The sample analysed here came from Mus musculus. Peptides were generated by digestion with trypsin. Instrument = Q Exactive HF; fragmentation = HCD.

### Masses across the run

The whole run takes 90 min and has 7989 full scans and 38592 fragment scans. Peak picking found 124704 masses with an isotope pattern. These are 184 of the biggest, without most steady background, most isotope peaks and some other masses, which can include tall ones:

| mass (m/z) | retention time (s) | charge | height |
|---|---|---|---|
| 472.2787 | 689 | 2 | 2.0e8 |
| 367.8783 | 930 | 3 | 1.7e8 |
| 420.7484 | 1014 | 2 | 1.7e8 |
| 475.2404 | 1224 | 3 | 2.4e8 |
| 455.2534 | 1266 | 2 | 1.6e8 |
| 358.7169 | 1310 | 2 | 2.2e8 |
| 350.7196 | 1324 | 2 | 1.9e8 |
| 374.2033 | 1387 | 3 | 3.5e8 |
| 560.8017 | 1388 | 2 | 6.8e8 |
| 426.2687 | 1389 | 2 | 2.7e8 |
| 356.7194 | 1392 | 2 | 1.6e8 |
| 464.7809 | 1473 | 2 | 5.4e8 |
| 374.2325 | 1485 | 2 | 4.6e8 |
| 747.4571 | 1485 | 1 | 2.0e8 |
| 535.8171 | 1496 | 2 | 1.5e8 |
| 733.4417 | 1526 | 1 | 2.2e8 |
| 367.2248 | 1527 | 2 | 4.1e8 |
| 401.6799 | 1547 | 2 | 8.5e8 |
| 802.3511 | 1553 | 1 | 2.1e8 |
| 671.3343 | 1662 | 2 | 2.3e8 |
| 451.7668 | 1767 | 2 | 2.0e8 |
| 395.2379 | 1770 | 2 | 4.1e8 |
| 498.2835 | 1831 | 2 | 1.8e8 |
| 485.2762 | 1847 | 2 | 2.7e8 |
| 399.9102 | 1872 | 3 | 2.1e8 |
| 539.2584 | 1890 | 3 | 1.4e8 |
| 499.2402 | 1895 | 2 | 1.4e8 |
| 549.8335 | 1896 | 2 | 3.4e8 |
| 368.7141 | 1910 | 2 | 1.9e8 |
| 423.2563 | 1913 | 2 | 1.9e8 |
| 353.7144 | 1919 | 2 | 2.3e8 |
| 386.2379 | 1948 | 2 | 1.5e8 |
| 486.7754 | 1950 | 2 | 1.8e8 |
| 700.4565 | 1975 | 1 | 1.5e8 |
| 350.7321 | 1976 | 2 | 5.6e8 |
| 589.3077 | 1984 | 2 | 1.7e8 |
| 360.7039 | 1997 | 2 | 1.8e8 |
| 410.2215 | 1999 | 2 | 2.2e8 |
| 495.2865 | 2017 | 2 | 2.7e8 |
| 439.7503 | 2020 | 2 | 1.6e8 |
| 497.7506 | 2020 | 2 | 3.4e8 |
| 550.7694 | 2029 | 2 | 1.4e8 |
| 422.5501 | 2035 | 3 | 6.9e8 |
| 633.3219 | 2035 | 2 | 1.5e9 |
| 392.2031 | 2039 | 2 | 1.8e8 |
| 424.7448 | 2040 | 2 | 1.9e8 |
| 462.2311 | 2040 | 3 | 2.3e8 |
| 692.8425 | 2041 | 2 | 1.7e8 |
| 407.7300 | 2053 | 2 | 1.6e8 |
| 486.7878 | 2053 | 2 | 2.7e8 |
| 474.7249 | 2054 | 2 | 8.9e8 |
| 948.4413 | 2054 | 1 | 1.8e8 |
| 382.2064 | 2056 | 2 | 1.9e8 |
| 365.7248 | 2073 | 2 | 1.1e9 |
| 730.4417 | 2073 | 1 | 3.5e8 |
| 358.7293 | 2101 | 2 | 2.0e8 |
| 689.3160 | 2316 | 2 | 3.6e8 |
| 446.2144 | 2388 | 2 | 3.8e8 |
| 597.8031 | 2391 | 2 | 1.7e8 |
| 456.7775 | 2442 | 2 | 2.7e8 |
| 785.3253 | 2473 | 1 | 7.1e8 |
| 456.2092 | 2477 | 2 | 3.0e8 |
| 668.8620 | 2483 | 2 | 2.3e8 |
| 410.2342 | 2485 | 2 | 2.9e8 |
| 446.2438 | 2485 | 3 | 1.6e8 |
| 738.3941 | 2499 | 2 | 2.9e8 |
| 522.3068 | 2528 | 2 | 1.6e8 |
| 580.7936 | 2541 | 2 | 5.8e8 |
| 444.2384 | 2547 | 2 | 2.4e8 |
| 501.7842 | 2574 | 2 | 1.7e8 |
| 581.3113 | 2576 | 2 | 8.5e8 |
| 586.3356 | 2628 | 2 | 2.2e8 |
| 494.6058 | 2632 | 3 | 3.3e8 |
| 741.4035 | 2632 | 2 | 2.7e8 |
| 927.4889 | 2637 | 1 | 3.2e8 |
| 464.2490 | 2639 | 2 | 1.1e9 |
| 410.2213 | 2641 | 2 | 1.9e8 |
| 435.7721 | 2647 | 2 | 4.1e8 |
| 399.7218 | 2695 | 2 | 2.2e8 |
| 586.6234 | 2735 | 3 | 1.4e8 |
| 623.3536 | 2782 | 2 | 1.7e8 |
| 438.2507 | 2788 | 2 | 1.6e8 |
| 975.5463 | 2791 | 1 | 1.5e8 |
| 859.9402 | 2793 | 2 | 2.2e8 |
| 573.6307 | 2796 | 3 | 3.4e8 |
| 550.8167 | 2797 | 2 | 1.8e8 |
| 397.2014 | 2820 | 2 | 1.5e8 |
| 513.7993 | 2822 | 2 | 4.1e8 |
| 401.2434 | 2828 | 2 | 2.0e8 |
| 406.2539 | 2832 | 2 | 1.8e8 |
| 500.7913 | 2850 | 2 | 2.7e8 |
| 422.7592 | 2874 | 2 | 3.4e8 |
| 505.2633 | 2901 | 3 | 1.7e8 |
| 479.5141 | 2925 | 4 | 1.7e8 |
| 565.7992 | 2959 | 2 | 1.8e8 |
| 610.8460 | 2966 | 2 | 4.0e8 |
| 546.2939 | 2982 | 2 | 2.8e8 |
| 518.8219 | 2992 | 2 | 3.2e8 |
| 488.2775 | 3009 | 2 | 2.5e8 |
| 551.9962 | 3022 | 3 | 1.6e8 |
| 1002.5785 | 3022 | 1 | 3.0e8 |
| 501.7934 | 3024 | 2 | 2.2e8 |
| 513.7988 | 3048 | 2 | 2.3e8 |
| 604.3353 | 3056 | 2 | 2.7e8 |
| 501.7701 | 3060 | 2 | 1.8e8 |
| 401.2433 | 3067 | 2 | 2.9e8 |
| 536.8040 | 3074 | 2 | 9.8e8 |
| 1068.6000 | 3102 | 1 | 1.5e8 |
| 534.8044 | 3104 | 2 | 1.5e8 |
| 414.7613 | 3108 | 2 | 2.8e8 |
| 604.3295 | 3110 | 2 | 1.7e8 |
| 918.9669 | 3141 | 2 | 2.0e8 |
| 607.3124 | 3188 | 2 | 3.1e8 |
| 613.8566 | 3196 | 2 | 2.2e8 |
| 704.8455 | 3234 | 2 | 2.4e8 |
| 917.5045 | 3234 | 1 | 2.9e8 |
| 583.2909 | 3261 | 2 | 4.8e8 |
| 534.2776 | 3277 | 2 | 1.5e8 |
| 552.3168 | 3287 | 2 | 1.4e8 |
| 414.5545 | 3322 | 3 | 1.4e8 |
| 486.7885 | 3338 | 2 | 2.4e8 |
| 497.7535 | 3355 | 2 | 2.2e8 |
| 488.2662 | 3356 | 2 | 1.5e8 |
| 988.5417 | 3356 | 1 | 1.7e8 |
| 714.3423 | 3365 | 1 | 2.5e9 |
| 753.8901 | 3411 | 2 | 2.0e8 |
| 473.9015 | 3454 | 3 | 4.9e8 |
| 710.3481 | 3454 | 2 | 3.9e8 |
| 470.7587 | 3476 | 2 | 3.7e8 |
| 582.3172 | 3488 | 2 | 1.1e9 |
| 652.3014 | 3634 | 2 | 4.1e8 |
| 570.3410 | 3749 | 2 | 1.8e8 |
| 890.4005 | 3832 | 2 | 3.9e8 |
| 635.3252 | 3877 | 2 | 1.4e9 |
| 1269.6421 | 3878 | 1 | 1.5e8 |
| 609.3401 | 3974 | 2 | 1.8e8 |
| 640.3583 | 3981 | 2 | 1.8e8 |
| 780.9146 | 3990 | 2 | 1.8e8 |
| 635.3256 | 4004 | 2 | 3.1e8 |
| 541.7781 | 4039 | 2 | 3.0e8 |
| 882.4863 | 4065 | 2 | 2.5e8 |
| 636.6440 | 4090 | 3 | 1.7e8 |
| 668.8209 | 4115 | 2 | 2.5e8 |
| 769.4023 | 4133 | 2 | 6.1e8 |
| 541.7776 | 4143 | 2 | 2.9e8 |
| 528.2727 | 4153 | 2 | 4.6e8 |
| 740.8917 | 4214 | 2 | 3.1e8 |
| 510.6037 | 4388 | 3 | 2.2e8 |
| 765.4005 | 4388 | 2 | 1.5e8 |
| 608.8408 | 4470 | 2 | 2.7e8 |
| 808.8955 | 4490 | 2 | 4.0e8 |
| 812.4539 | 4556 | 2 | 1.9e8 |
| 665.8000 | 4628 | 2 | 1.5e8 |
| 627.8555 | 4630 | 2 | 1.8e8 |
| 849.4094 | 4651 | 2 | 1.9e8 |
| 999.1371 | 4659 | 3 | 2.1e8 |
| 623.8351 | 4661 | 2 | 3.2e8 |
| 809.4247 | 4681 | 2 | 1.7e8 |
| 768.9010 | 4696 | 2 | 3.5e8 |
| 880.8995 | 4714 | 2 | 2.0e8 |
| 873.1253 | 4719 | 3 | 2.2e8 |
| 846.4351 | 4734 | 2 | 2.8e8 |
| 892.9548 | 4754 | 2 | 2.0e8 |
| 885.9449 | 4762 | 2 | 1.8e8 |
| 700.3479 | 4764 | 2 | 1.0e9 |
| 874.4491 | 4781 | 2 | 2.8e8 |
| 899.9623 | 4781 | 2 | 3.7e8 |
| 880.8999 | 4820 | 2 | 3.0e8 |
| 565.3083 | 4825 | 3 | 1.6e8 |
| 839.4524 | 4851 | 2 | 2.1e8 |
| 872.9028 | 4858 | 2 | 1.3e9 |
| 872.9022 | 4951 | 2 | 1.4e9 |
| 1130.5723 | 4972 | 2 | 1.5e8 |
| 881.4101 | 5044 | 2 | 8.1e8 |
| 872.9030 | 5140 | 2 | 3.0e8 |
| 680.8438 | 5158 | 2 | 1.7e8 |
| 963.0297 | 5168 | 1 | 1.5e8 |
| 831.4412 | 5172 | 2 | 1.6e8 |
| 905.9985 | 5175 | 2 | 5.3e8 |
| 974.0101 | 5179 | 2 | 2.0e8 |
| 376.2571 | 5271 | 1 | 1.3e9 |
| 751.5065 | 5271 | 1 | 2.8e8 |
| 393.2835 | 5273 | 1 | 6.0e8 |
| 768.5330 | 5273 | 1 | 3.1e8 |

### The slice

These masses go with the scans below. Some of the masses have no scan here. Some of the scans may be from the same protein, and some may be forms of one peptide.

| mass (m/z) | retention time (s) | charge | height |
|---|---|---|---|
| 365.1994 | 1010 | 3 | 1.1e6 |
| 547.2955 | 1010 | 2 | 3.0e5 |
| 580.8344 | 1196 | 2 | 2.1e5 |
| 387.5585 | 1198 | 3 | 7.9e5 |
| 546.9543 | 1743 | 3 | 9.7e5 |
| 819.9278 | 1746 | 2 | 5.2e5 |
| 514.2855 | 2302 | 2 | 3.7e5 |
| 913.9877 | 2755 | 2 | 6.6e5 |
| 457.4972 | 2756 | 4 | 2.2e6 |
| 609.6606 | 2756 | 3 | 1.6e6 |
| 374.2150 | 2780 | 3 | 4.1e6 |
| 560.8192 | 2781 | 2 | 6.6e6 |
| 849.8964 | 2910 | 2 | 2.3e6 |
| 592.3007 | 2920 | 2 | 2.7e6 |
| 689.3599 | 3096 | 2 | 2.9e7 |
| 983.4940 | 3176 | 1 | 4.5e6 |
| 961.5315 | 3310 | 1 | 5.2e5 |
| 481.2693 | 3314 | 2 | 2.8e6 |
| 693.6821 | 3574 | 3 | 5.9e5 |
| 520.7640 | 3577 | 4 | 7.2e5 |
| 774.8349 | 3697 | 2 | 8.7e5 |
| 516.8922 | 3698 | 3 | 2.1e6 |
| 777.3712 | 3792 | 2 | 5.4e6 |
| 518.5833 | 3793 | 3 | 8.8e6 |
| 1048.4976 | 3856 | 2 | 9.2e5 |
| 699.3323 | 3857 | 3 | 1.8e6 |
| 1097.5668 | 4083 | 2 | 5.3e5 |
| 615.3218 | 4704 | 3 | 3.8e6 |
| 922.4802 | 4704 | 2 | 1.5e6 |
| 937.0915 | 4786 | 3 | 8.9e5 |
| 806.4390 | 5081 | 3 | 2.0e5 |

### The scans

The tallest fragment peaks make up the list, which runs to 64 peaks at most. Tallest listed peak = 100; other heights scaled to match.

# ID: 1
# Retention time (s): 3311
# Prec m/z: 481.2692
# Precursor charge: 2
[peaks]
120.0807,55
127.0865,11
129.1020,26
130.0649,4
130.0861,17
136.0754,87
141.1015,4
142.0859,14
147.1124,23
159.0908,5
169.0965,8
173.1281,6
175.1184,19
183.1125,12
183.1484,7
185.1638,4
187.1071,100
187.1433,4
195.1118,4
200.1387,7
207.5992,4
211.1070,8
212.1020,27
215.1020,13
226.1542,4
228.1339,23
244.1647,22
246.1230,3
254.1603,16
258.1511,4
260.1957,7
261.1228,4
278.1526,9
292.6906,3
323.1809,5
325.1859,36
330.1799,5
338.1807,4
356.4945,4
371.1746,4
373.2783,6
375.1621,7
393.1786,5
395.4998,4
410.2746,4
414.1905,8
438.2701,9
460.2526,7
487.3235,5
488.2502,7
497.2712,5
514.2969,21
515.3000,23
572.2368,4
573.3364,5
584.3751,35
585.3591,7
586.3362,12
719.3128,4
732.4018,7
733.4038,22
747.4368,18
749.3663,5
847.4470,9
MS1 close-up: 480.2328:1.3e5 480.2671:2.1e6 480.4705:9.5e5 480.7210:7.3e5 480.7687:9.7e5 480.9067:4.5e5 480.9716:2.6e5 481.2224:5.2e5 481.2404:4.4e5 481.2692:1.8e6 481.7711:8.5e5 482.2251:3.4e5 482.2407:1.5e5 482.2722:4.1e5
Marked peaks: 187.1071 a2; 136.0754 Imm-Y; 325.1859 internal PNL; 584.3751 y5; 129.1020 y1-H2O; 147.1124 y1; 244.1647 y4++; 747.4368 y6; 130.0861 y1-NH3; 215.1020 b2; 438.2701 internal PNLL; 375.1621 internal YPN; 260.1957 y2; 488.2502 internal YPNL; 373.2783 y3; 487.3235 y4; 572.2368 b5-NH3; 292.6906 y5++
First choice: DVYPNLLK
P(correct): 99%

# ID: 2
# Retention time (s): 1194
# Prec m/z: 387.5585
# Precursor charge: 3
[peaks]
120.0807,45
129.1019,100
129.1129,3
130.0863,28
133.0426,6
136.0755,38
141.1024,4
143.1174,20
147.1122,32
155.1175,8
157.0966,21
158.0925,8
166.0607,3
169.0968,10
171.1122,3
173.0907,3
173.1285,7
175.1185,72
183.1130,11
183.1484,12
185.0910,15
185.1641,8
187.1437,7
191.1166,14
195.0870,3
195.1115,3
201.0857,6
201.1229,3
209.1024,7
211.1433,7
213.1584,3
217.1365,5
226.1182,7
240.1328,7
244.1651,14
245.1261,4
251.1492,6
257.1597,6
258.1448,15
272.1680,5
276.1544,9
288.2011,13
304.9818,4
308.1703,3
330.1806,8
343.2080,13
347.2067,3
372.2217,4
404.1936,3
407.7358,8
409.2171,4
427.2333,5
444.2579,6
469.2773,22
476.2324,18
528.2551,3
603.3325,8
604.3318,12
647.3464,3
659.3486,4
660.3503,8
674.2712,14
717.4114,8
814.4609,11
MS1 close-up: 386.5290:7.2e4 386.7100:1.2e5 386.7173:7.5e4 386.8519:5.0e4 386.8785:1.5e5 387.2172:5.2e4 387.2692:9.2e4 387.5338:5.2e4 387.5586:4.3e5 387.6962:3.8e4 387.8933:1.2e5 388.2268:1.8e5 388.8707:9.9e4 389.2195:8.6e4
Marked peaks: 129.1019 y1-H2O; 120.0807 Imm-F; 147.1122 y1; 130.0863 y1-NH3; 476.2324 y4; 258.1448 y2-H2O; 604.3318 y5; 183.1130 b2-NH3; 814.4609 y7; 276.1544 y2; 330.1806 b3-NH3; 717.4114 y6; 407.7358 y7++; 444.2579 b4; 427.2333 b4-NH3; 347.2067 b3
First choice: KAFPLKAEEK
P(correct): 99%

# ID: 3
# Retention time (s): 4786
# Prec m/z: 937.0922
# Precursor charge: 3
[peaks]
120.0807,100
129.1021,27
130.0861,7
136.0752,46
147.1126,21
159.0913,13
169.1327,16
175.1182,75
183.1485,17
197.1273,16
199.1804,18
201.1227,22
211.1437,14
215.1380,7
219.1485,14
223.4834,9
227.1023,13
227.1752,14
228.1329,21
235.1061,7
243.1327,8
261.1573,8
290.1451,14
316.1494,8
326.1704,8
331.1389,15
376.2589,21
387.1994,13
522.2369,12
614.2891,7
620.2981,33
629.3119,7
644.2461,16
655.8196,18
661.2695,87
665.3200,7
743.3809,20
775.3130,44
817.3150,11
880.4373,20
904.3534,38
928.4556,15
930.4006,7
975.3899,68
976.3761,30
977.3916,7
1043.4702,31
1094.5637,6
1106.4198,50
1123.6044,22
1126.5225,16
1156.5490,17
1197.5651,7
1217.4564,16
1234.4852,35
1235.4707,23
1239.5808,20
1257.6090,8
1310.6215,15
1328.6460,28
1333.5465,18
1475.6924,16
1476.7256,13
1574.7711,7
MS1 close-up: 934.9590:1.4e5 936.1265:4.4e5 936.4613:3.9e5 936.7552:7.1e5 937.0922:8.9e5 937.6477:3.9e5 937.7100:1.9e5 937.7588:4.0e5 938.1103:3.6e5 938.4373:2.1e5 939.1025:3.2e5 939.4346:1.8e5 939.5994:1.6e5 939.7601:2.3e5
Marked peaks: 120.0807 Imm-F; 661.2695 y5; 175.1182 y1; 975.3899 y8; 1106.4198 y9; 775.3130 y6; 904.3534 y7; 1234.4852 y10; 620.2981 b11-H2O++; 1043.4702 b9; 1328.6460 b12; 201.1227 internal IS; 228.1329 internal VQ; 1239.5808 b11-H2O; 655.8196 b12-H2O++; 199.1804 a2; 1333.5465 y11; 1156.5490 b10; 644.2461 y5-NH3; 197.1273 internal LT-H2O; 1217.4564 y10-NH3; 1475.6924 b13; 928.4556 b8; 331.1389 y5++; 1310.6215 b12-H2O; 290.1451 y2; 227.1752 b2; 522.2369 b9++; 1257.6090 b11; 235.1061 internal FS; 1574.7711 b14; 215.1380 internal LT; 629.3119 b11++
First choice: IISHFSQDDLTAFVQMAENPC[+57.0215]NDR selected as M+1
P(correct): 99%

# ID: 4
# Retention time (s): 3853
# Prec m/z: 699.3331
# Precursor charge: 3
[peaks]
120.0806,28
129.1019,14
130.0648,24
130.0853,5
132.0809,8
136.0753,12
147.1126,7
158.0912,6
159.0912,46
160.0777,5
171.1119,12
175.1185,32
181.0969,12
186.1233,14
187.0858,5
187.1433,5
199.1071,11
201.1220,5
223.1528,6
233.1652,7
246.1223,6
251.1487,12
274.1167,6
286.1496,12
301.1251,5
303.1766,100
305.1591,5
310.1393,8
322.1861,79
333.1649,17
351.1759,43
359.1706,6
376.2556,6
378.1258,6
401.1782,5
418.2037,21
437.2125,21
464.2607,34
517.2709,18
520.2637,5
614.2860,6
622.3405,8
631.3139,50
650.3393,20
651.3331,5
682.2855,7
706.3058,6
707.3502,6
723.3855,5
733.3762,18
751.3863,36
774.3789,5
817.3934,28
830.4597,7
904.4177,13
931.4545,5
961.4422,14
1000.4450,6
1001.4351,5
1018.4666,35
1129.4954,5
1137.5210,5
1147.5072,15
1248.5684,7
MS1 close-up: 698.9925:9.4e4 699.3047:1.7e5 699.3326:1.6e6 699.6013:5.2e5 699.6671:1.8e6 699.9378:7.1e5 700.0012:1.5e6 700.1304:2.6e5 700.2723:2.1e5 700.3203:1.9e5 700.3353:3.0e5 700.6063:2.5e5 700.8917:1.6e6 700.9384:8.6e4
Marked peaks: 303.1766 y2; 631.3139 y5; 159.0912 Imm-W; 351.1759 b3; 751.3863 b6; 1018.4666 y9; 464.2607 b4; 175.1185 y1; 817.3934 y6; 418.2037 y3; 650.3393 b5; 517.2709 y4; 733.3762 b6-H2O; 333.1649 b3-H2O; 1147.5072 y10; 961.4422 y8; 186.1233 a2; 904.4177 y7; 251.1487 internal HL; 171.1119 internal TP-CO; 286.1496 y2-NH3; 181.0969 internal TP-H2O; 199.1071 internal TP; 622.3405 a5; 614.2860 y5-NH3; 246.1223 internal SW-CO; 274.1167 internal SW; 158.0912 y1-NH3; 223.1528 internal HL-CO; 1129.4954 y10-H2O; 1001.4351 y9-NH3; 401.1782 y3-NH3
First choice: NVHLWTPTEGGSWNVDQR
P(correct): 99%

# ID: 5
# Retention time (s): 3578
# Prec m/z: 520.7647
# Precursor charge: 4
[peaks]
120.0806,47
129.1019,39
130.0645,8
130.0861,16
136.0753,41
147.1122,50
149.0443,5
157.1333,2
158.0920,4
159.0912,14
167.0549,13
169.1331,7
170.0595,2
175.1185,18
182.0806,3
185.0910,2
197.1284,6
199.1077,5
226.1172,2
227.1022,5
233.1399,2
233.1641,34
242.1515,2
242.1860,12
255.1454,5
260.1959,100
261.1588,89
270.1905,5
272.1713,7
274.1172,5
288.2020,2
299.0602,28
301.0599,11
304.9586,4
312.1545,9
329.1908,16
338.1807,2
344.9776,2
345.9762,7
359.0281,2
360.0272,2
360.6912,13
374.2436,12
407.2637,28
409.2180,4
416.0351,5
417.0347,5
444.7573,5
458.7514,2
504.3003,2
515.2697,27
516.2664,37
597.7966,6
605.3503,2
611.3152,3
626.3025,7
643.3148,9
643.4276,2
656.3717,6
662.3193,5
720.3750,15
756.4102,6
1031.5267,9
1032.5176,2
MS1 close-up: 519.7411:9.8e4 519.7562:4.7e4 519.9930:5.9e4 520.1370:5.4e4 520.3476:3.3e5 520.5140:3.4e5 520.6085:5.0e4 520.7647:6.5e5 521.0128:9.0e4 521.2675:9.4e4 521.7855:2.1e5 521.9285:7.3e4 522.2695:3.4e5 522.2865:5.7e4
Marked peaks: 136.0753 Imm-Y; 516.2664 b9++; 515.2697 y4; 175.1185 y1; 329.1908 y3; 720.3750 b6; 159.0912 Imm-W; 360.6912 b6++; 312.1545 internal DPV; 1031.5267 b9; 626.3025 y5-NH3; 272.1713 y2; 597.7966 b10++; 756.4102 y6; 270.1905 b2; 255.1454 y2-NH3; 662.3193 b11++; 409.2180 b7++; 158.0920 y1-NH3; 458.7514 b8++; 504.3003 b4; 605.3503 b5
First choice: RIPHTDPVDYELQWGPR selected as M+1
P(correct): 99%

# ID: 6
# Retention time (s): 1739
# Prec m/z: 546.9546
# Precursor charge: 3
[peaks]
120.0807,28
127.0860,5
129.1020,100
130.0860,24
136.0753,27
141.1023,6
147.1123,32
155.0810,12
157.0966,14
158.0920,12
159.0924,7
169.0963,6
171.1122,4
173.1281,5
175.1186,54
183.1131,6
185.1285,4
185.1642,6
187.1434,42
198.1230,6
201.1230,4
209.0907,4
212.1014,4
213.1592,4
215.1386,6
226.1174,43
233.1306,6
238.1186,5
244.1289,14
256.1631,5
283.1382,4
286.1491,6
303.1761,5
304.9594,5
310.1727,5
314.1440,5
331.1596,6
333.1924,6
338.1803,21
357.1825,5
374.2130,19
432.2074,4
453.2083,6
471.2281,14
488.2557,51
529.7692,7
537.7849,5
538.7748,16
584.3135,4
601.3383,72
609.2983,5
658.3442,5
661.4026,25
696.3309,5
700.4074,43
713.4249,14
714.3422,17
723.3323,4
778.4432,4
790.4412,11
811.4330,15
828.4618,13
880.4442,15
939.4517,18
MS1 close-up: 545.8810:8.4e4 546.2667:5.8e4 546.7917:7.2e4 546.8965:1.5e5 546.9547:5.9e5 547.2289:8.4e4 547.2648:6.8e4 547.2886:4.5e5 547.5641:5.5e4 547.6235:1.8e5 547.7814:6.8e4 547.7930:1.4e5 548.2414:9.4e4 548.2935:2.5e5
Marked peaks: 601.3383 y5; 175.1186 y1; 488.2557 y4; 700.4074 y6; 226.1174 b2-H2O; 374.2130 y3; 939.4517 b10; 714.3422 b8; 811.4330 y7-NH3; 244.1289 b2; 471.2281 y4-NH3; 828.4618 y7; 158.0920 y1-NH3; 155.0810 internal GP; 286.1491 y2-NH3; 331.1596 b3; 169.0963 internal PA; 185.1642 internal VL-CO; 141.1023 internal PA-CO; 127.0860 internal GP-CO; 357.1825 y3-NH3; 303.1761 y2; 314.1440 internal NAQ; 696.3309 b8-H2O; 212.1014 internal GGP; 584.3135 y5-NH3; 283.1382 internal GPQ; 213.1592 internal VL
First choice: DKSPATGGPQVLNAQR
P(correct): 98%

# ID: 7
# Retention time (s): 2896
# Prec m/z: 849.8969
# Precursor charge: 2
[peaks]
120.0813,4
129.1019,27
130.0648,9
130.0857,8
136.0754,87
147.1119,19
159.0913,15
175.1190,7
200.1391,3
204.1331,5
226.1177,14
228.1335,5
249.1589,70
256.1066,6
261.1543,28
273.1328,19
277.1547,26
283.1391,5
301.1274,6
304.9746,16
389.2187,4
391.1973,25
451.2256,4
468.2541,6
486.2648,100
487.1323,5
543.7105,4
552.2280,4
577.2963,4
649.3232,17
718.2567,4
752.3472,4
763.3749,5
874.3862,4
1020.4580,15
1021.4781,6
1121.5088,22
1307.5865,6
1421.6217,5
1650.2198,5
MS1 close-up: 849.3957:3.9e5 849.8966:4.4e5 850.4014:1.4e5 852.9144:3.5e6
Marked peaks: 486.2648 y5; 136.0754 Imm-Y; 249.1589 a2; 261.1543 y3; 129.1019 y1-H2O; 277.1547 b2; 391.1973 b3; 1121.5088 y10; 273.1328 internal NW-CO; 147.1119 y1; 649.3232 y6; 159.0913 Imm-W; 1020.4580 y9; 226.1177 internal PQ; 130.0857 y1-NH3; 1307.5865 y11; 301.1274 internal NW; 763.3749 y7; 204.1331 y2; 1421.6217 y12; 228.1335 internal IN; 283.1391 internal PQG; 874.3862 y8-NH3; 389.2187 y4; 200.1391 internal IN-CO
First choice: YINWTEQNYPQGGK selected as M+1
P(correct): 99%

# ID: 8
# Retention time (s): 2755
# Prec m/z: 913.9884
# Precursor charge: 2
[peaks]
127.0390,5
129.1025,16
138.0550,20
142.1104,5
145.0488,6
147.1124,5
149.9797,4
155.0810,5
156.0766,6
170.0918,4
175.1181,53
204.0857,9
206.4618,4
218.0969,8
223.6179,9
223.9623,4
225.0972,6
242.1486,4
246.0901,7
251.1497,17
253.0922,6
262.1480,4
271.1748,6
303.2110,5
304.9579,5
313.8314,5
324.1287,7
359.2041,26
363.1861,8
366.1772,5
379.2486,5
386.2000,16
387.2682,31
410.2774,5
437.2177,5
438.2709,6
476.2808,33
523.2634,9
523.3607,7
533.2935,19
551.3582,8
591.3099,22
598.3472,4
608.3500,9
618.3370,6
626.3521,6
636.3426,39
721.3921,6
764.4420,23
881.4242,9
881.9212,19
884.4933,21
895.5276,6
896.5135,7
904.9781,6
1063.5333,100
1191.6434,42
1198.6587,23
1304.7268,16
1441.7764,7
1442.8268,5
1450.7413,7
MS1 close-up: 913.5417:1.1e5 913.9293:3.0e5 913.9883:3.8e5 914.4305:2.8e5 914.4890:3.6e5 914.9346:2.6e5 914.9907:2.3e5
Marked peaks: 1063.5333 y9; 175.1181 y1; 1191.6434 y10; 636.3426 b6; 476.2808 y4; 764.4420 b7; 591.3099 y5; 251.1497 internal HL; 1304.7268 y11; 386.2000 b4; 608.3500 a6; 523.2634 b5; 324.1287 internal ADH; 1441.7764 y12; 271.1748 b3; 618.3370 b6-H2O; 225.0972 internal DH-CO; 721.3921 y12++; 904.9781 precursor-H2O++; 253.0922 internal DH; 366.1772 internal DHL
First choice: KAADHLKPFLDDSTLR
P(correct): 99%

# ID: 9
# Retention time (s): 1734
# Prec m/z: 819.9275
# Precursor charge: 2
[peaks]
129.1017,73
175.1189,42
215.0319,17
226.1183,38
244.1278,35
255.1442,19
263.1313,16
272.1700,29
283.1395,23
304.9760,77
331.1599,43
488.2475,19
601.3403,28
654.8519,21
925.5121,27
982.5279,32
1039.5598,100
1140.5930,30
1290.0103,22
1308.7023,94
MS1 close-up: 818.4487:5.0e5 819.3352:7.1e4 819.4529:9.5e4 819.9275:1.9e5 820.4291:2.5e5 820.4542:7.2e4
Same neutral mass as scan 6, at another charge and at about the same time. The peaks in common include that scan's b2, b3, y1 and y5.
Marked peaks: 1039.5598 y10; 1308.7023 y13; 331.1599 b3; 175.1189 y1; 226.1183 b2-H2O; 244.1278 b2; 982.5279 y9; 1140.5930 y11; 601.3403 y5; 925.5121 y8; 283.1395 internal GPQ; 654.8519 y13++
First choice: DKSPATGGPQVLNAQR
P(correct): 99%

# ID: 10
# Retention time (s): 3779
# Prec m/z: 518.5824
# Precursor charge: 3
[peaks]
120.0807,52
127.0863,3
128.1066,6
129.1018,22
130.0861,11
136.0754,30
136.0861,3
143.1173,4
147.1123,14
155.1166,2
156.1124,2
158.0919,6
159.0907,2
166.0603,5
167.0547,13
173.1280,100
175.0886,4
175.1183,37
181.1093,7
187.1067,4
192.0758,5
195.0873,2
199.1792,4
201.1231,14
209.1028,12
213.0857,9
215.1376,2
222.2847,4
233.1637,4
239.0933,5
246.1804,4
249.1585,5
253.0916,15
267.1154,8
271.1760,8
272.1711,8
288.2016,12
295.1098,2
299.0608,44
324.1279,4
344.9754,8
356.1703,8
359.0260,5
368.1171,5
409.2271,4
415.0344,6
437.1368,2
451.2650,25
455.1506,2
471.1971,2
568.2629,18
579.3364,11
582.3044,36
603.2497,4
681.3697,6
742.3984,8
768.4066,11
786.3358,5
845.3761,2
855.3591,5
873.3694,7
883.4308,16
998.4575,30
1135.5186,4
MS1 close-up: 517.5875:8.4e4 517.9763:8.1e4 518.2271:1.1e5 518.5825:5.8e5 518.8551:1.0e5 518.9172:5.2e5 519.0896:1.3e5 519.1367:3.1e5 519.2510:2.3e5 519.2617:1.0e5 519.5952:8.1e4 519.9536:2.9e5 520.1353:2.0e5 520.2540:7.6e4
Marked peaks: 173.1280 a2; 120.0807 Imm-F; 175.1183 y1; 582.3044 y4; 998.4575 y8; 136.0754 Imm-Y; 451.2650 y3; 568.2629 y9++; 883.4308 y7; 253.0916 internal HD; 201.1231 b2; 209.1028 internal AH; 288.2016 y2; 768.4066 y6; 267.1154 internal MY-CO; 271.1760 y2-NH3; 356.1703 internal FAH; 181.1093 internal AH-CO; 873.3694 b8; 158.0919 y1-NH3; 681.3697 y5; 855.3591 b8-H2O; 786.3358 b7; 368.1171 internal HDD; 1135.5186 y9; 324.1279 internal AHD; 187.1067 internal SV; 845.3761 a8; 455.1506 internal HDDS; 471.1971 internal FAHD; 295.1098 internal MY
First choice: SLFAHDDSVMYLR
P(correct): 99%

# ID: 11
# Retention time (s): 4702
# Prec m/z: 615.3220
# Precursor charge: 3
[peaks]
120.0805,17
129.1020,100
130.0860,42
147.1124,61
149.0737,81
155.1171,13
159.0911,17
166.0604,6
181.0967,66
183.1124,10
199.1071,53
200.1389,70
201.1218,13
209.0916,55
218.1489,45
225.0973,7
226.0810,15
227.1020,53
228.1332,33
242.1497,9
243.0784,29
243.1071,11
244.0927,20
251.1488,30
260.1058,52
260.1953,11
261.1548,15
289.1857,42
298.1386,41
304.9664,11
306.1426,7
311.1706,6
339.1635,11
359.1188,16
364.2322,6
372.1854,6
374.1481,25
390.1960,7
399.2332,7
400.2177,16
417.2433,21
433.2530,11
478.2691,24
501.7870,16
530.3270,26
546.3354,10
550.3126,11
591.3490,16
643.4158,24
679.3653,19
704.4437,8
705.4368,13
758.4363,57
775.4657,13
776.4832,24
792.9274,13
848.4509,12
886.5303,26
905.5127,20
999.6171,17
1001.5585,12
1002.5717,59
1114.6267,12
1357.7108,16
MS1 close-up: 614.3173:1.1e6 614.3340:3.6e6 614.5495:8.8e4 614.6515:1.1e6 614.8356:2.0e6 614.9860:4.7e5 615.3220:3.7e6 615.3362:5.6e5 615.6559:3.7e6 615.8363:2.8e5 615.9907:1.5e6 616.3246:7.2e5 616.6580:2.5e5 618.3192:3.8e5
Marked peaks: 129.1020 y1-H2O; 200.1389 y2-H2O; 147.1124 y1; 758.4363 y7; 260.1058 b2; 218.1489 y2; 130.0860 y1-NH3; 289.1857 y3; 243.0784 b2-NH3; 530.3270 y5; 886.5303 y8; 374.1481 b3; 643.4158 y6; 417.2433 y4; 679.3653 y12++; 999.6171 y9; 1357.7108 y12; 359.1188 internal NED; 400.2177 y4-NH3; 792.9274 y14++; 201.1218 y2-NH3; 1114.6267 y10; 848.4509 y15-NH3++; 399.2332 y4-H2O
First choice: MQNINEDLKDILQAAK
P(correct): 99%
Another precursor seems to contribute: EPPEALLSMLK, 2+, precursor 614.33. Ions: 227.1020 b2; 260.1953 y2; 478.2691 y4; 591.3490 y5; 775.4657 y7; 1001.5585 y9

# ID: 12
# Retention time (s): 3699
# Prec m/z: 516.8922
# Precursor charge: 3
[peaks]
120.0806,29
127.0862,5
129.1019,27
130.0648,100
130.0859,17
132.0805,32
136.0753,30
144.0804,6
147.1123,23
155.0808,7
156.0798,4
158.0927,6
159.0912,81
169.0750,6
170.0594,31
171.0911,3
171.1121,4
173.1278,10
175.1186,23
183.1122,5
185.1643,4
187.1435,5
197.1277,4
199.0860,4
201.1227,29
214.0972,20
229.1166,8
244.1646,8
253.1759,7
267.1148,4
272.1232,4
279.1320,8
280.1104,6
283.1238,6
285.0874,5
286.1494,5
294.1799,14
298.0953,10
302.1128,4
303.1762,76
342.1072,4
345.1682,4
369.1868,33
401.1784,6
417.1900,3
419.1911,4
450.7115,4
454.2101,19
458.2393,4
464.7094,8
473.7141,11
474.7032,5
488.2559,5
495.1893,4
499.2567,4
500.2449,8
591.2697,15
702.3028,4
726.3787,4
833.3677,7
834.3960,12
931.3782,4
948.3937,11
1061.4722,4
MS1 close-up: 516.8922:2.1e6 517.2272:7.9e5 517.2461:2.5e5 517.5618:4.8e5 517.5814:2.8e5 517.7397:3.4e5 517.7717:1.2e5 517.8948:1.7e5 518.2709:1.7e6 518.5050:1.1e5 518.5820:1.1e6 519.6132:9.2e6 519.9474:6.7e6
Marked peaks: 159.0912 Imm-W; 120.0806 Imm-F; 129.1019 y1-H2O; 147.1123 y1; 454.2101 y3; 130.0859 y1-NH3; 591.2697 y4; 294.1799 y2; 948.3937 y7; 833.3677 y6; 474.7032 y7++; 345.1682 a2; 702.3028 y5-NH3; 931.3782 y7-NH3; 1061.4722 y8; 495.1893 internal DNQH; 417.1900 y6++
First choice: WWDLDNQHC[+57.0215]FK
P(correct): 95%

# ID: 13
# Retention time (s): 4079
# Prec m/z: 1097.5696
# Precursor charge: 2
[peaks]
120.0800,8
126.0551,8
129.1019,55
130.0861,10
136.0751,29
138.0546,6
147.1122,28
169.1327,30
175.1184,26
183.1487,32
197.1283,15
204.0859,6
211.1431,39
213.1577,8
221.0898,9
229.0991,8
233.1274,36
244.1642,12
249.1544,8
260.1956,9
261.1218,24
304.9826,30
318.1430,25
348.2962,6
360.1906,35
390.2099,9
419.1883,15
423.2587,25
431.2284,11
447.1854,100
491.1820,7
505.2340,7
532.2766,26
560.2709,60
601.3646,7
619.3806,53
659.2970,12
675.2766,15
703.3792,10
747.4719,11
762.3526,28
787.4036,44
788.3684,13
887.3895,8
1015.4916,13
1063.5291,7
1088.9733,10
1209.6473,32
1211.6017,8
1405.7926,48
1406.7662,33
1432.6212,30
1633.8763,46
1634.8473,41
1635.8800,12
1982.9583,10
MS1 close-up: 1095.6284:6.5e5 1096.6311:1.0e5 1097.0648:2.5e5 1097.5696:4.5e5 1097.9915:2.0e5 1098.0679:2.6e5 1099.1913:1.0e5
Marked peaks: 447.1854 internal PYGE; 560.2709 b5; 129.1019 y1-H2O; 619.3806 y5; 1633.8763 y14; 211.1431 b2; 360.1906 internal PVY; 1209.6473 y10; 183.1487 a2; 136.0751 Imm-Y; 147.1122 y1; 532.2766 a5; 318.1430 internal PYG; 423.2587 y3; 675.2766 internal PYGEPM; 788.3684 b7; 1015.4916 b18-NH3++; 659.2970 internal PVGFEE; 747.4719 y6; 431.2284 b4; 130.0861 y1-NH3; 1982.9583 y17; 703.3792 y12++; 260.1956 y2; 120.0800 Imm-F
First choice: IPYGEPMPVGFEEKPVYIK selected as M+1
P(correct): 99%

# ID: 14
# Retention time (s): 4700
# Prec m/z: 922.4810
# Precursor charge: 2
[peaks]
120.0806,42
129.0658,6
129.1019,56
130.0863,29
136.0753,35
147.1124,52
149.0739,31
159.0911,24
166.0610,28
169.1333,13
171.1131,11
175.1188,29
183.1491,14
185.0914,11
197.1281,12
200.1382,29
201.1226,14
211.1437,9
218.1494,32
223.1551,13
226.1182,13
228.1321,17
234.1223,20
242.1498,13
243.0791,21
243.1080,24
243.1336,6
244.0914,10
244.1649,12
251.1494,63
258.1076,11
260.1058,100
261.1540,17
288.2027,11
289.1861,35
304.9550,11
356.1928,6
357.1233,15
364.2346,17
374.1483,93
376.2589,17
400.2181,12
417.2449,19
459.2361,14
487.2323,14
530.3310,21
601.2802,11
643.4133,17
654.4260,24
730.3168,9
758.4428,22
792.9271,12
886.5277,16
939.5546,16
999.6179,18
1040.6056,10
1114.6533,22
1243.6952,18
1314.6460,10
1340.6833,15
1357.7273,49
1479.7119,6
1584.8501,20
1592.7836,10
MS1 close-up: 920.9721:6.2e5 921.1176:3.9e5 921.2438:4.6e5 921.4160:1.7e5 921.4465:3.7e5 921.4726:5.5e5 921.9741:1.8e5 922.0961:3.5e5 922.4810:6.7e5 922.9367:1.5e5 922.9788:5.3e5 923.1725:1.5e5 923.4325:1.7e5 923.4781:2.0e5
Same neutral mass as scan 11, at another charge and at about the same time. Shared peaks include scan 11's y4, y5, y6, y7, y8, y9, y12 and y14++.
Marked peaks: 260.1058 b2; 374.1483 b3; 129.1019 y1-H2O; 147.1124 y1; 1357.7273 y12; 289.1861 y3; 218.1494 y2; 130.0863 y1-NH3; 200.1382 y2-H2O; 243.1080 internal QN; 1114.6533 y10; 758.4428 y7; 530.3310 y5; 243.0791 b2-NH3; 1584.8501 y14; 417.2449 y4; 1243.6952 y11; 999.6179 y9; 228.1321 internal NI; 643.4133 y6; 886.5277 y8; 357.1233 b3-NH3; 487.2323 b4; 459.2361 a4; 201.1226 y2-NH3; 242.1498 internal LQ; 792.9271 y14++; 400.2181 y4-NH3; 601.2802 b5; 244.0914 internal NE; 1314.6460 b11; 730.3168 b6; 356.1928 internal QNI
First choice: MQNINEDLKDILQAAK
P(correct): 99%

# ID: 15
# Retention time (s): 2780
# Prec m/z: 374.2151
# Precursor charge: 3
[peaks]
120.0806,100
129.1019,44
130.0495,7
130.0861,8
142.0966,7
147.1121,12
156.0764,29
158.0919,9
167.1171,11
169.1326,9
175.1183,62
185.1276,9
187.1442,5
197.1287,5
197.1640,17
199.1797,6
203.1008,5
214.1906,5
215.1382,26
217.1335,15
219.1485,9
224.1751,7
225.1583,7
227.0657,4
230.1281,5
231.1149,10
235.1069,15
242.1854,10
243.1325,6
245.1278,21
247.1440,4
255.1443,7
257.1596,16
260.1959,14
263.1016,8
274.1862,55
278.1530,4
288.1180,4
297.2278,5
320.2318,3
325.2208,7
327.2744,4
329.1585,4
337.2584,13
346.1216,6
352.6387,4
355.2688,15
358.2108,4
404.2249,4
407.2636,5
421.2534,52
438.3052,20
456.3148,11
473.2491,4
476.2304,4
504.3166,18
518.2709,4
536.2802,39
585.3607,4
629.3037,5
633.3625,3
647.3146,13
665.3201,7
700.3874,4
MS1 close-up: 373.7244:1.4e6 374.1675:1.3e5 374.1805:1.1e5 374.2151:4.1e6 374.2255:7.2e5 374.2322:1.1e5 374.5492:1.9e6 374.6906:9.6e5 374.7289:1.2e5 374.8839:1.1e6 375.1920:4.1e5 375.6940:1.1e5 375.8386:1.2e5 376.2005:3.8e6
Marked peaks: 120.0806 Imm-F; 175.1183 y1; 274.1862 y2; 421.2534 y3; 536.2802 y4; 215.1382 internal IT; 438.3052 b4-H2O; 257.1596 y2-NH3; 355.2688 b3; 235.1069 internal DF-CO; 337.2584 b3-H2O; 647.3146 y5-H2O; 456.3148 b4; 242.1854 b2; 219.1485 internal FV-CO; 158.0919 y1-NH3; 169.1326 b3-H2O++; 263.1016 internal DF; 224.1751 b2-H2O; 665.3201 y5; 225.1583 b2-NH3; 346.1216 internal TED; 197.1287 internal IT-H2O; 187.1442 internal IT-CO; 214.1906 a2; 247.1440 internal FV; 518.2709 y4-H2O; 700.3874 b6; 585.3607 b5; 327.2744 a3; 404.2249 y3-NH3
First choice: KLITEDFVR
P(correct): 99%

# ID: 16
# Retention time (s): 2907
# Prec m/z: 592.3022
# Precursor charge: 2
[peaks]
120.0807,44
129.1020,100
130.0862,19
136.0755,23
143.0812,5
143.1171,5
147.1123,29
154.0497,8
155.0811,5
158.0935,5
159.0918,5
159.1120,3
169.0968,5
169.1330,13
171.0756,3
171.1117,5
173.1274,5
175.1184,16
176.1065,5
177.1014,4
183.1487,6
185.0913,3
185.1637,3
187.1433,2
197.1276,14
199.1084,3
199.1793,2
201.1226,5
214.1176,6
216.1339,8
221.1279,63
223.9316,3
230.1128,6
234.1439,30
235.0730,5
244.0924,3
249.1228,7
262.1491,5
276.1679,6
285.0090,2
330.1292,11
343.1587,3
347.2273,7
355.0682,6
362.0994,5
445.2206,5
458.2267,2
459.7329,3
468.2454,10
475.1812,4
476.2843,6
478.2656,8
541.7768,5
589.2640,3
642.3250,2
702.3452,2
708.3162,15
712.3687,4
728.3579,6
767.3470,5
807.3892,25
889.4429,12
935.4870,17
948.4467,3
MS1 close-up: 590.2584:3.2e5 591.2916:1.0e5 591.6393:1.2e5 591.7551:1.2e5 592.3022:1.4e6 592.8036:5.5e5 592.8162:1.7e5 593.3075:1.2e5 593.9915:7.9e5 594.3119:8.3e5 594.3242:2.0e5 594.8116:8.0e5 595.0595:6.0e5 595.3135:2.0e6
Marked peaks: 129.1020 y1-H2O; 221.1279 a2; 120.0807 Imm-F; 234.1439 y2; 147.1123 y1; 807.3892 y7; 130.0862 y1-NH3; 935.4870 y8; 708.3162 y6; 330.1292 internal VDD; 468.2454 y8++; 216.1339 y2-H2O; 478.2656 y4; 347.2273 y3; 249.1228 b2; 276.1679 internal FK; 476.2843 b4; 201.1226 internal LS; 173.1274 internal LS-CO; 362.0994 internal DDM; 541.7768 y9++; 475.1812 internal DDML; 459.7329 y8-NH3++
First choice: TFKVDDMLSK
P(correct): 99%

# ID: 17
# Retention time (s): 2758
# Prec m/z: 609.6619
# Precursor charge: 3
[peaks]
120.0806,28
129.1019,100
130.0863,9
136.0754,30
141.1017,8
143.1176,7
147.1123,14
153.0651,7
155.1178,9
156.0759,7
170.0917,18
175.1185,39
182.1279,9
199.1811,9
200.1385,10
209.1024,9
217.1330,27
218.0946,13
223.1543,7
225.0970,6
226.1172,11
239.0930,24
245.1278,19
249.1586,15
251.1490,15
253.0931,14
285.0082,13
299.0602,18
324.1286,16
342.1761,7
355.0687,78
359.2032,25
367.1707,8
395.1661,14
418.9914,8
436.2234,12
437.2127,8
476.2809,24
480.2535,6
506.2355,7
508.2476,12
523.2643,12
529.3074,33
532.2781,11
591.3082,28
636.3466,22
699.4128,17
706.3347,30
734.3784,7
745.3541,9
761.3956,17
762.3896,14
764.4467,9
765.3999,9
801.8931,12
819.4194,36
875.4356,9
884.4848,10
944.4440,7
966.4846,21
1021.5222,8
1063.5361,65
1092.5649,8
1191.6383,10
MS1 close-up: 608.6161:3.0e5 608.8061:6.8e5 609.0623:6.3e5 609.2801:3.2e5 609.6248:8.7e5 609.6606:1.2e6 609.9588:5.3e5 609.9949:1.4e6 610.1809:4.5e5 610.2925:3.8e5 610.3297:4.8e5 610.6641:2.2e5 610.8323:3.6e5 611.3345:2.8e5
Same neutral mass as scan 8, in a different charge state and at about the same time. Recurring here: that scan's b5, b6, b7, y1, y4, y5, y9 and y10.
Marked peaks: 1063.5361 y9; 175.1185 y1; 819.4194 y7; 706.3347 y6; 120.0806 Imm-F; 591.3082 y5; 476.2809 y4; 636.3466 b6; 966.4846 y8; 761.3956 b14-H2O++; 324.1286 internal ADH; 395.1661 internal AADH; 523.2643 b5; 532.2781 y9++; 200.1385 b2; 1191.6383 y10; 764.4467 b7; 182.1279 b2-H2O; 437.2127 internal ADHL; 506.2355 b5-NH3
First choice: KAADHLKPFLDDSTLR
P(correct): 99%

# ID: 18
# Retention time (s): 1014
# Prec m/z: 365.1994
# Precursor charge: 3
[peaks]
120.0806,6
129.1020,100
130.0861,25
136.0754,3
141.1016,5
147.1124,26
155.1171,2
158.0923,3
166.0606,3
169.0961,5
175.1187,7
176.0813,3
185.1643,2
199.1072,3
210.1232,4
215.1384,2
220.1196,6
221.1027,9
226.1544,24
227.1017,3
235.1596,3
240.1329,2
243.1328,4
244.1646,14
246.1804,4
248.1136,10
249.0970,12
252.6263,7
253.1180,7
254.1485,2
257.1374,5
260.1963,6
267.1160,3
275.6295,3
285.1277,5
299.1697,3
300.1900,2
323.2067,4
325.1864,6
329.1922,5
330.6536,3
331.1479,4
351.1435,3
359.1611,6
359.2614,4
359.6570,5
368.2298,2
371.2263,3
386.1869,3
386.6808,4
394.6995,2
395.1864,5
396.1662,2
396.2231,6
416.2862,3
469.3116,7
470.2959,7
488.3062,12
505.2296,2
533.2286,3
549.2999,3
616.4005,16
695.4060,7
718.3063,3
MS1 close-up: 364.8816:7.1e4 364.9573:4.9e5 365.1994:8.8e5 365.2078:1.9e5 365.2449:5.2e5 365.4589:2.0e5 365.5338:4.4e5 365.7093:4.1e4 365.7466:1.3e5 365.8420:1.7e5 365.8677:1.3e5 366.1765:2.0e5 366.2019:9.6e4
Marked peaks: 129.1020 y1-H2O; 147.1124 y1; 130.0861 y1-NH3; 249.0970 b2-NH3; 248.1136 b2-H2O; 120.0806 Imm-F; 359.1611 b6-H2O++; 260.1963 y2; 359.6570 b6-NH3++; 395.1864 b3-H2O; 359.2614 y3; 331.1479 b5-NH3++; 275.6295 b4++; 718.3063 b6-NH3; 416.2862 y4; 330.6536 b5-H2O++; 533.2286 b4-NH3; 267.1160 b4-NH3++; 396.1662 b3-NH3
First choice: QHFHQGVIK
P(correct): 99%

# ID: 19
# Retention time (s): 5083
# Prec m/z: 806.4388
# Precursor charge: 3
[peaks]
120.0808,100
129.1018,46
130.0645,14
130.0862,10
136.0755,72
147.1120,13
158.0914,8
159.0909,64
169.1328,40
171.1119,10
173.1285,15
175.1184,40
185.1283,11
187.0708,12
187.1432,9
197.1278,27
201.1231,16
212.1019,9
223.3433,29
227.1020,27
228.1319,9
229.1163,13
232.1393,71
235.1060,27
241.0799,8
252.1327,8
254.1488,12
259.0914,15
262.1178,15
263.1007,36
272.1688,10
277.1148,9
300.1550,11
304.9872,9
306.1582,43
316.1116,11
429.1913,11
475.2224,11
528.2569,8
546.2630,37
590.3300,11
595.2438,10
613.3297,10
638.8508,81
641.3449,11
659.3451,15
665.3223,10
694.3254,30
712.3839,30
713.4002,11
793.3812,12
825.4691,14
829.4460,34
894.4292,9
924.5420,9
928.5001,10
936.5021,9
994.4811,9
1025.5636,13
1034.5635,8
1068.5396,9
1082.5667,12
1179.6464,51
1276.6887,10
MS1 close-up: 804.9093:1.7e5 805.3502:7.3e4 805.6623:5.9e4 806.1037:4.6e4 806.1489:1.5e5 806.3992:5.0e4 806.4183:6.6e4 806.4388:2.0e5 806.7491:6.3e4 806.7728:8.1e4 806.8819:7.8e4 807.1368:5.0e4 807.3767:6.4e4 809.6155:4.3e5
Marked peaks: 638.8508 y14++; 232.1393 y2; 1179.6464 y13; 175.1184 y1; 546.2630 y6; 829.4460 y9; 712.3839 b7; 659.3451 y7; 825.4691 b8; 1025.5636 y11; 254.1488 internal GPV; 429.1913 b4; 300.1550 b3; 590.3300 y13++; 316.1116 internal GEE; 475.2224 y5; 641.3449 b6; 171.1119 b2; 928.5001 y10; 1276.6887 y14; 924.5420 b9; 252.1327 internal PPG; 528.2569 y6-H2O; 158.0914 y1-NH3
First choice: LGEELVAIVESPPGPVGLLAAGDGR selected as M+1
P(correct): 99%

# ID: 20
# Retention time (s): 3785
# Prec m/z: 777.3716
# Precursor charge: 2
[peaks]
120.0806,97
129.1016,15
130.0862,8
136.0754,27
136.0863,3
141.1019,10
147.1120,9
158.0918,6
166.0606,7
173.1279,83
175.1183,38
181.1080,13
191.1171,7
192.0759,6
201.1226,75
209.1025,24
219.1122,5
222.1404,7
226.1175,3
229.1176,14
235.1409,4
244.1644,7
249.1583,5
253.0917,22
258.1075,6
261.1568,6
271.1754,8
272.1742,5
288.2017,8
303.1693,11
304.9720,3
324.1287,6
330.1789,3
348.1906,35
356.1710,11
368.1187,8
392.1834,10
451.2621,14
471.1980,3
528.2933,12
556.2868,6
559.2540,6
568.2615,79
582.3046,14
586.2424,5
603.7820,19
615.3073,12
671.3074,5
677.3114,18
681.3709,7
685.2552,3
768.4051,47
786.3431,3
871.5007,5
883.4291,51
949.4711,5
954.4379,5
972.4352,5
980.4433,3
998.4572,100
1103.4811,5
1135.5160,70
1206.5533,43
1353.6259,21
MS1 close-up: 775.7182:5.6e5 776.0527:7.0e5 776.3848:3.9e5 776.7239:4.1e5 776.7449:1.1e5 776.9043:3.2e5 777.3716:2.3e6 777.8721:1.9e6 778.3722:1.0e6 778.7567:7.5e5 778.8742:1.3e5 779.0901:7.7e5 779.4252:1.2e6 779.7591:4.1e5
The same neutral mass as scan 10, in a different charge state and at about the same time. Shared peaks include that scan's y3, y4, y5, y6, y7, y8, y9 and y9++.
Marked peaks: 998.4572 y8; 120.0806 Imm-F; 173.1279 a2; 568.2615 y9++; 201.1226 b2; 1135.5160 y9; 883.4291 y7; 768.4051 y6; 1206.5533 y10; 175.1183 y1; 348.1906 b3; 136.0754 Imm-Y; 209.1025 internal AH; 253.0917 internal HD; 1353.6259 y11; 603.7820 y10++; 677.3114 y11++; 582.3046 y4; 451.2621 y3; 181.1080 internal AH-CO; 528.2933 a5; 356.1710 internal FAH; 288.2017 y2; 271.1754 y2-NH3; 368.1187 internal HDD; 681.3709 y5; 191.1171 internal FA-CO; 559.2540 y9-H2O++; 158.0918 y1-NH3; 324.1287 internal AHD; 261.1568 internal LF; 556.2868 b5; 1103.4811 b10; 671.3074 b6; 954.4379 b9-H2O; 972.4352 b9; 219.1122 internal FA; 786.3431 b7; 471.1980 internal FAHD; 980.4433 y8-H2O; 330.1789 b3-H2O
First choice: SLFAHDDSVMYLR
P(correct): 99%

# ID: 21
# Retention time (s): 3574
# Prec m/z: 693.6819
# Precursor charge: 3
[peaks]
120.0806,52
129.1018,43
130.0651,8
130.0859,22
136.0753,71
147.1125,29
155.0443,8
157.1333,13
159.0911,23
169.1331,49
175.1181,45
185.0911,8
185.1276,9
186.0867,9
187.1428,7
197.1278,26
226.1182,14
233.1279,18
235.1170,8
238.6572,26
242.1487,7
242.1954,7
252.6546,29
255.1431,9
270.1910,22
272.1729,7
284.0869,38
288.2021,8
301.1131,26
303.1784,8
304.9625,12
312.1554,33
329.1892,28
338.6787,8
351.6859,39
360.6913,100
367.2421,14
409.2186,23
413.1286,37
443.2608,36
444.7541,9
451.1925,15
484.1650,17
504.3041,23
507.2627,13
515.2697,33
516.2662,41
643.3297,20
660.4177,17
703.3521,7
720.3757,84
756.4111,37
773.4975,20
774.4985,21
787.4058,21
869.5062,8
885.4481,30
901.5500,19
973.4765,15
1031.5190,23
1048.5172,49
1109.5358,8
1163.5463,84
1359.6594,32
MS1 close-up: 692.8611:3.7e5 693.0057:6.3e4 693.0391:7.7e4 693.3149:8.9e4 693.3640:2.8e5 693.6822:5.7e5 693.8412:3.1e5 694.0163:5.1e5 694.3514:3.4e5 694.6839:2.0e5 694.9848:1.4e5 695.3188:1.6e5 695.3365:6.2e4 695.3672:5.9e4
Marked peaks: 360.6913 b6++; 1163.5463 y9; 720.3757 b6; 136.0753 Imm-Y; 169.1331 internal PV-CO; 1048.5172 y8; 175.1181 y1; 516.2662 b9++; 351.6859 b6-H2O++; 756.4111 y6; 312.1554 internal DPV; 515.2697 y4; 1359.6594 y11; 885.4481 y7; 252.6546 b4++; 329.1892 y3; 197.1278 internal PV; 409.2186 b7++; 504.3041 b4; 1031.5190 b9; 159.0911 Imm-W; 270.1910 b2; 643.3297 y5; 451.1925 internal PHTD; 367.2421 b3; 507.2627 b9-H2O++; 255.1431 y2-NH3; 303.1784 b5++; 235.1170 internal PH; 242.1954 a2; 703.3521 b6-NH3; 272.1729 y2; 242.1487 internal LQ
First choice: RIPHTDPVDYELQWGPR
P(correct): 99%

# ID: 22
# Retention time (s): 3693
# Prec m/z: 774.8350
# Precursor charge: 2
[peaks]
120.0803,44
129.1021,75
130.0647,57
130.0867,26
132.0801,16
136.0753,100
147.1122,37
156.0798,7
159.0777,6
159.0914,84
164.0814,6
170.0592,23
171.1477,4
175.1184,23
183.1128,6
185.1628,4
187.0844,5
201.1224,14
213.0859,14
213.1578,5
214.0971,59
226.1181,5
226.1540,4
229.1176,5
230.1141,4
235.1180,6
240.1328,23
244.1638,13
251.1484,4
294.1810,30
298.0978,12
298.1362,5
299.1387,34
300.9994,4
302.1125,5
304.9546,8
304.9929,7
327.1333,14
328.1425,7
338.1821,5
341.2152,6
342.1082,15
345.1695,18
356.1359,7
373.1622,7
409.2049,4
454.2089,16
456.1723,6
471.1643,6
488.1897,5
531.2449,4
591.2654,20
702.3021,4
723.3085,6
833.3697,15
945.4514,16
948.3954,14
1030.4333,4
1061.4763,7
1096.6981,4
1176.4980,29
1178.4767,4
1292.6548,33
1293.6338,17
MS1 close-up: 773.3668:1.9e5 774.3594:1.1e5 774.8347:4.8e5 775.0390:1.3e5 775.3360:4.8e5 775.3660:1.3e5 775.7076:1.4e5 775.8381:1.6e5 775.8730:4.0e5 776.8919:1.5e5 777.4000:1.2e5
The same neutral mass as scan 12, in a different charge state and at about the same time. Shared peaks include that scan's y1, y2, y3, y4, y6, y7 and y8.
Marked peaks: 159.0914 Imm-W; 129.1021 y1-H2O; 120.0803 Imm-F; 147.1122 y1; 294.1810 y2; 1176.4980 y9; 130.0867 y1-NH3; 591.2654 y4; 345.1695 a2; 454.2089 y3; 833.3697 y6; 948.3954 y7; 373.1622 b2; 1061.4763 y8; 488.1897 b3; 702.3021 y5-NH3; 531.2449 y8++
First choice: WWDLDNQHC[+57.0215]FK
P(correct): 99%

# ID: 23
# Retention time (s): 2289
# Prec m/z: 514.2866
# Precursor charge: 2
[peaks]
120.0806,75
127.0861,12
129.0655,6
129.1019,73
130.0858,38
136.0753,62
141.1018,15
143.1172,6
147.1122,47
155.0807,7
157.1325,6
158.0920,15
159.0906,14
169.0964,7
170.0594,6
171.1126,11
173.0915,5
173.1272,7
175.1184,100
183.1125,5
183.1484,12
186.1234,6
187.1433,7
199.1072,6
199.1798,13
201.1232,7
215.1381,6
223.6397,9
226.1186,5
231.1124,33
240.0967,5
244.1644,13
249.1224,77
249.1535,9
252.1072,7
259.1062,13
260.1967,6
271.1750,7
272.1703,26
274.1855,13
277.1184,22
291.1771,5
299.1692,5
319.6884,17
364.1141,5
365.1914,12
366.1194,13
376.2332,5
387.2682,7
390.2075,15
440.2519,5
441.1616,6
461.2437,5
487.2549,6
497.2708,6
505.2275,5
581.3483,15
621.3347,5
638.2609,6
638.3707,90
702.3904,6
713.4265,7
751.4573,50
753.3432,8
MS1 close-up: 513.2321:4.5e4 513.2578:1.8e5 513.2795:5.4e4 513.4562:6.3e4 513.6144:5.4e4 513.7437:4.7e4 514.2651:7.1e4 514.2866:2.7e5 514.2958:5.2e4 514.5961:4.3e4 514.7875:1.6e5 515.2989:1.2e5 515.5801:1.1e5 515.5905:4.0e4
Marked peaks: 175.1184 y1; 638.3707 y6; 249.1224 a2; 120.0806 Imm-F; 751.4573 y7; 277.1184 b2; 319.6884 y6++; 581.3483 y5; 158.0920 y1-NH3; 390.2075 b3; 259.1062 b2-H2O; 274.1855 y2; 365.1914 internal LGGH; 171.1126 internal LG; 387.2682 y3; 252.1072 internal GGH; 143.1172 internal LG-CO; 621.3347 y6-NH3; 291.1771 y5++; 376.2332 y7++
First choice: EFLGGHIVR
P(correct): 99%

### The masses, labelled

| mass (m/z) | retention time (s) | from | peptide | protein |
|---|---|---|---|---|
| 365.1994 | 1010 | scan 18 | QHFHQGVIK | Ascc3 |
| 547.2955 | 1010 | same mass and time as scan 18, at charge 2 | QHFHQGVIK | Ascc3 |
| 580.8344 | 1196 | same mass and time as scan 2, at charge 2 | KAFPLKAEEK | Cd2ap |
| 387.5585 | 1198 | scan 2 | KAFPLKAEEK | Cd2ap |
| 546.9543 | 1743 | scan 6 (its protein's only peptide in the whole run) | DKSPATGGPQVLNAQR | Bub1b (rests on one peptide) |
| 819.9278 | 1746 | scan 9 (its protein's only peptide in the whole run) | DKSPATGGPQVLNAQR | Bub1b (rests on one peptide) |
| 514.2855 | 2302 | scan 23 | EFLGGHIVR | Znf654 |
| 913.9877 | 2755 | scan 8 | KAADHLKPFLDDSTLR | Prpf3 |
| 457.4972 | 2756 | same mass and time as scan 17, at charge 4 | KAADHLKPFLDDSTLR | Prpf3 |
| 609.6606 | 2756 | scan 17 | KAADHLKPFLDDSTLR | Prpf3 |
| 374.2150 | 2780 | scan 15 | KLITEDFVR | Nsmce3 |
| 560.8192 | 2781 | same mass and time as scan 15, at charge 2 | KLITEDFVR | Nsmce3 |
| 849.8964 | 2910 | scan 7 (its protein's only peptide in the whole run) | YINWTEQNYPQGGK selected as M+1 | Bub1b (rests on one peptide) |
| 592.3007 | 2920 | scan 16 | TFKVDDMLSK | Suz12 |
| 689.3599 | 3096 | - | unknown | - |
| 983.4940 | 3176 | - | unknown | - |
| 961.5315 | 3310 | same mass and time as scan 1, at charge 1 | DVYPNLLK | Nsmce3 |
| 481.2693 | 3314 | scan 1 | DVYPNLLK | Nsmce3 |
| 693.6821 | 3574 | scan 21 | RIPHTDPVDYELQWGPR | Nsmce3 |
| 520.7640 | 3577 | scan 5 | RIPHTDPVDYELQWGPR selected as M+1 | Nsmce3 |
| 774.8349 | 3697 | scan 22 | WWDLDNQHC[+57.0215]FK | Wdr3 |
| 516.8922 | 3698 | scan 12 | WWDLDNQHC[+57.0215]FK | Wdr3 |
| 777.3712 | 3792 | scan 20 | SLFAHDDSVMYLR | Wdr3 |
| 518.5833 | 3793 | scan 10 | SLFAHDDSVMYLR | Wdr3 |
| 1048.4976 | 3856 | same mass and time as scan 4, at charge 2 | NVHLWTPTEGGSWNVDQR | Grwd1 |
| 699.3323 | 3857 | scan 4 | NVHLWTPTEGGSWNVDQR | Grwd1 |
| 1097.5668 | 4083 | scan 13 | IPYGEPMPVGFEEKPVYIK selected as M+1 | Ascc3 |
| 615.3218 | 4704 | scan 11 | MQNINEDLKDILQAAK | Ascc3 |
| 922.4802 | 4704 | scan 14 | MQNINEDLKDILQAAK | Ascc3 |
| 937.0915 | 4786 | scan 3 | IISHFSQDDLTAFVQMAENPC[+57.0215]NDR selected as M+1 | Ascc3 |
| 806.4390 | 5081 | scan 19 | LGEELVAIVESPPGPVGLLAAGDGR selected as M+1 | Znf654 |

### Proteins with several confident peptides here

- Scans 1, 5, 15 and 21: 3 peptides of Non-structural maintenance of chromosomes element 3 homolog (Nsmce3, Q9CPR8). These scans cover residues 95-102, 195-203 and 211-227 of its 279 residues.
- Scans 3, 11, 13, 14 and 18: 4 peptides of Activating signal cointegrator 1 complex subunit 3 (Ascc3, E9PZJ8). These scans cover residues 63-78, 137-160, 444-462 and 520-528 of its 2198 residues.
- Scans 6, 7 and 9: 2 peptides of Mitotic checkpoint serine/threonine-protein kinase BUB1 beta (Bub1b, Q9Z1S0). These scans cover residues 75-88 and 533-548 of its 1052 residues.
- Scans 10, 12, 20 and 22: 2 peptides of WD repeat-containing protein 3 (Wdr3, Q8BHB4). These scans cover residues 175-185 and 627-639 of its 942 residues.
- Scans 19 and 23: 2 peptides of Zinc finger protein 654 (Znf654, Q9DAU9). These scans cover residues 13-37 and 547-555 of its 1112 residues.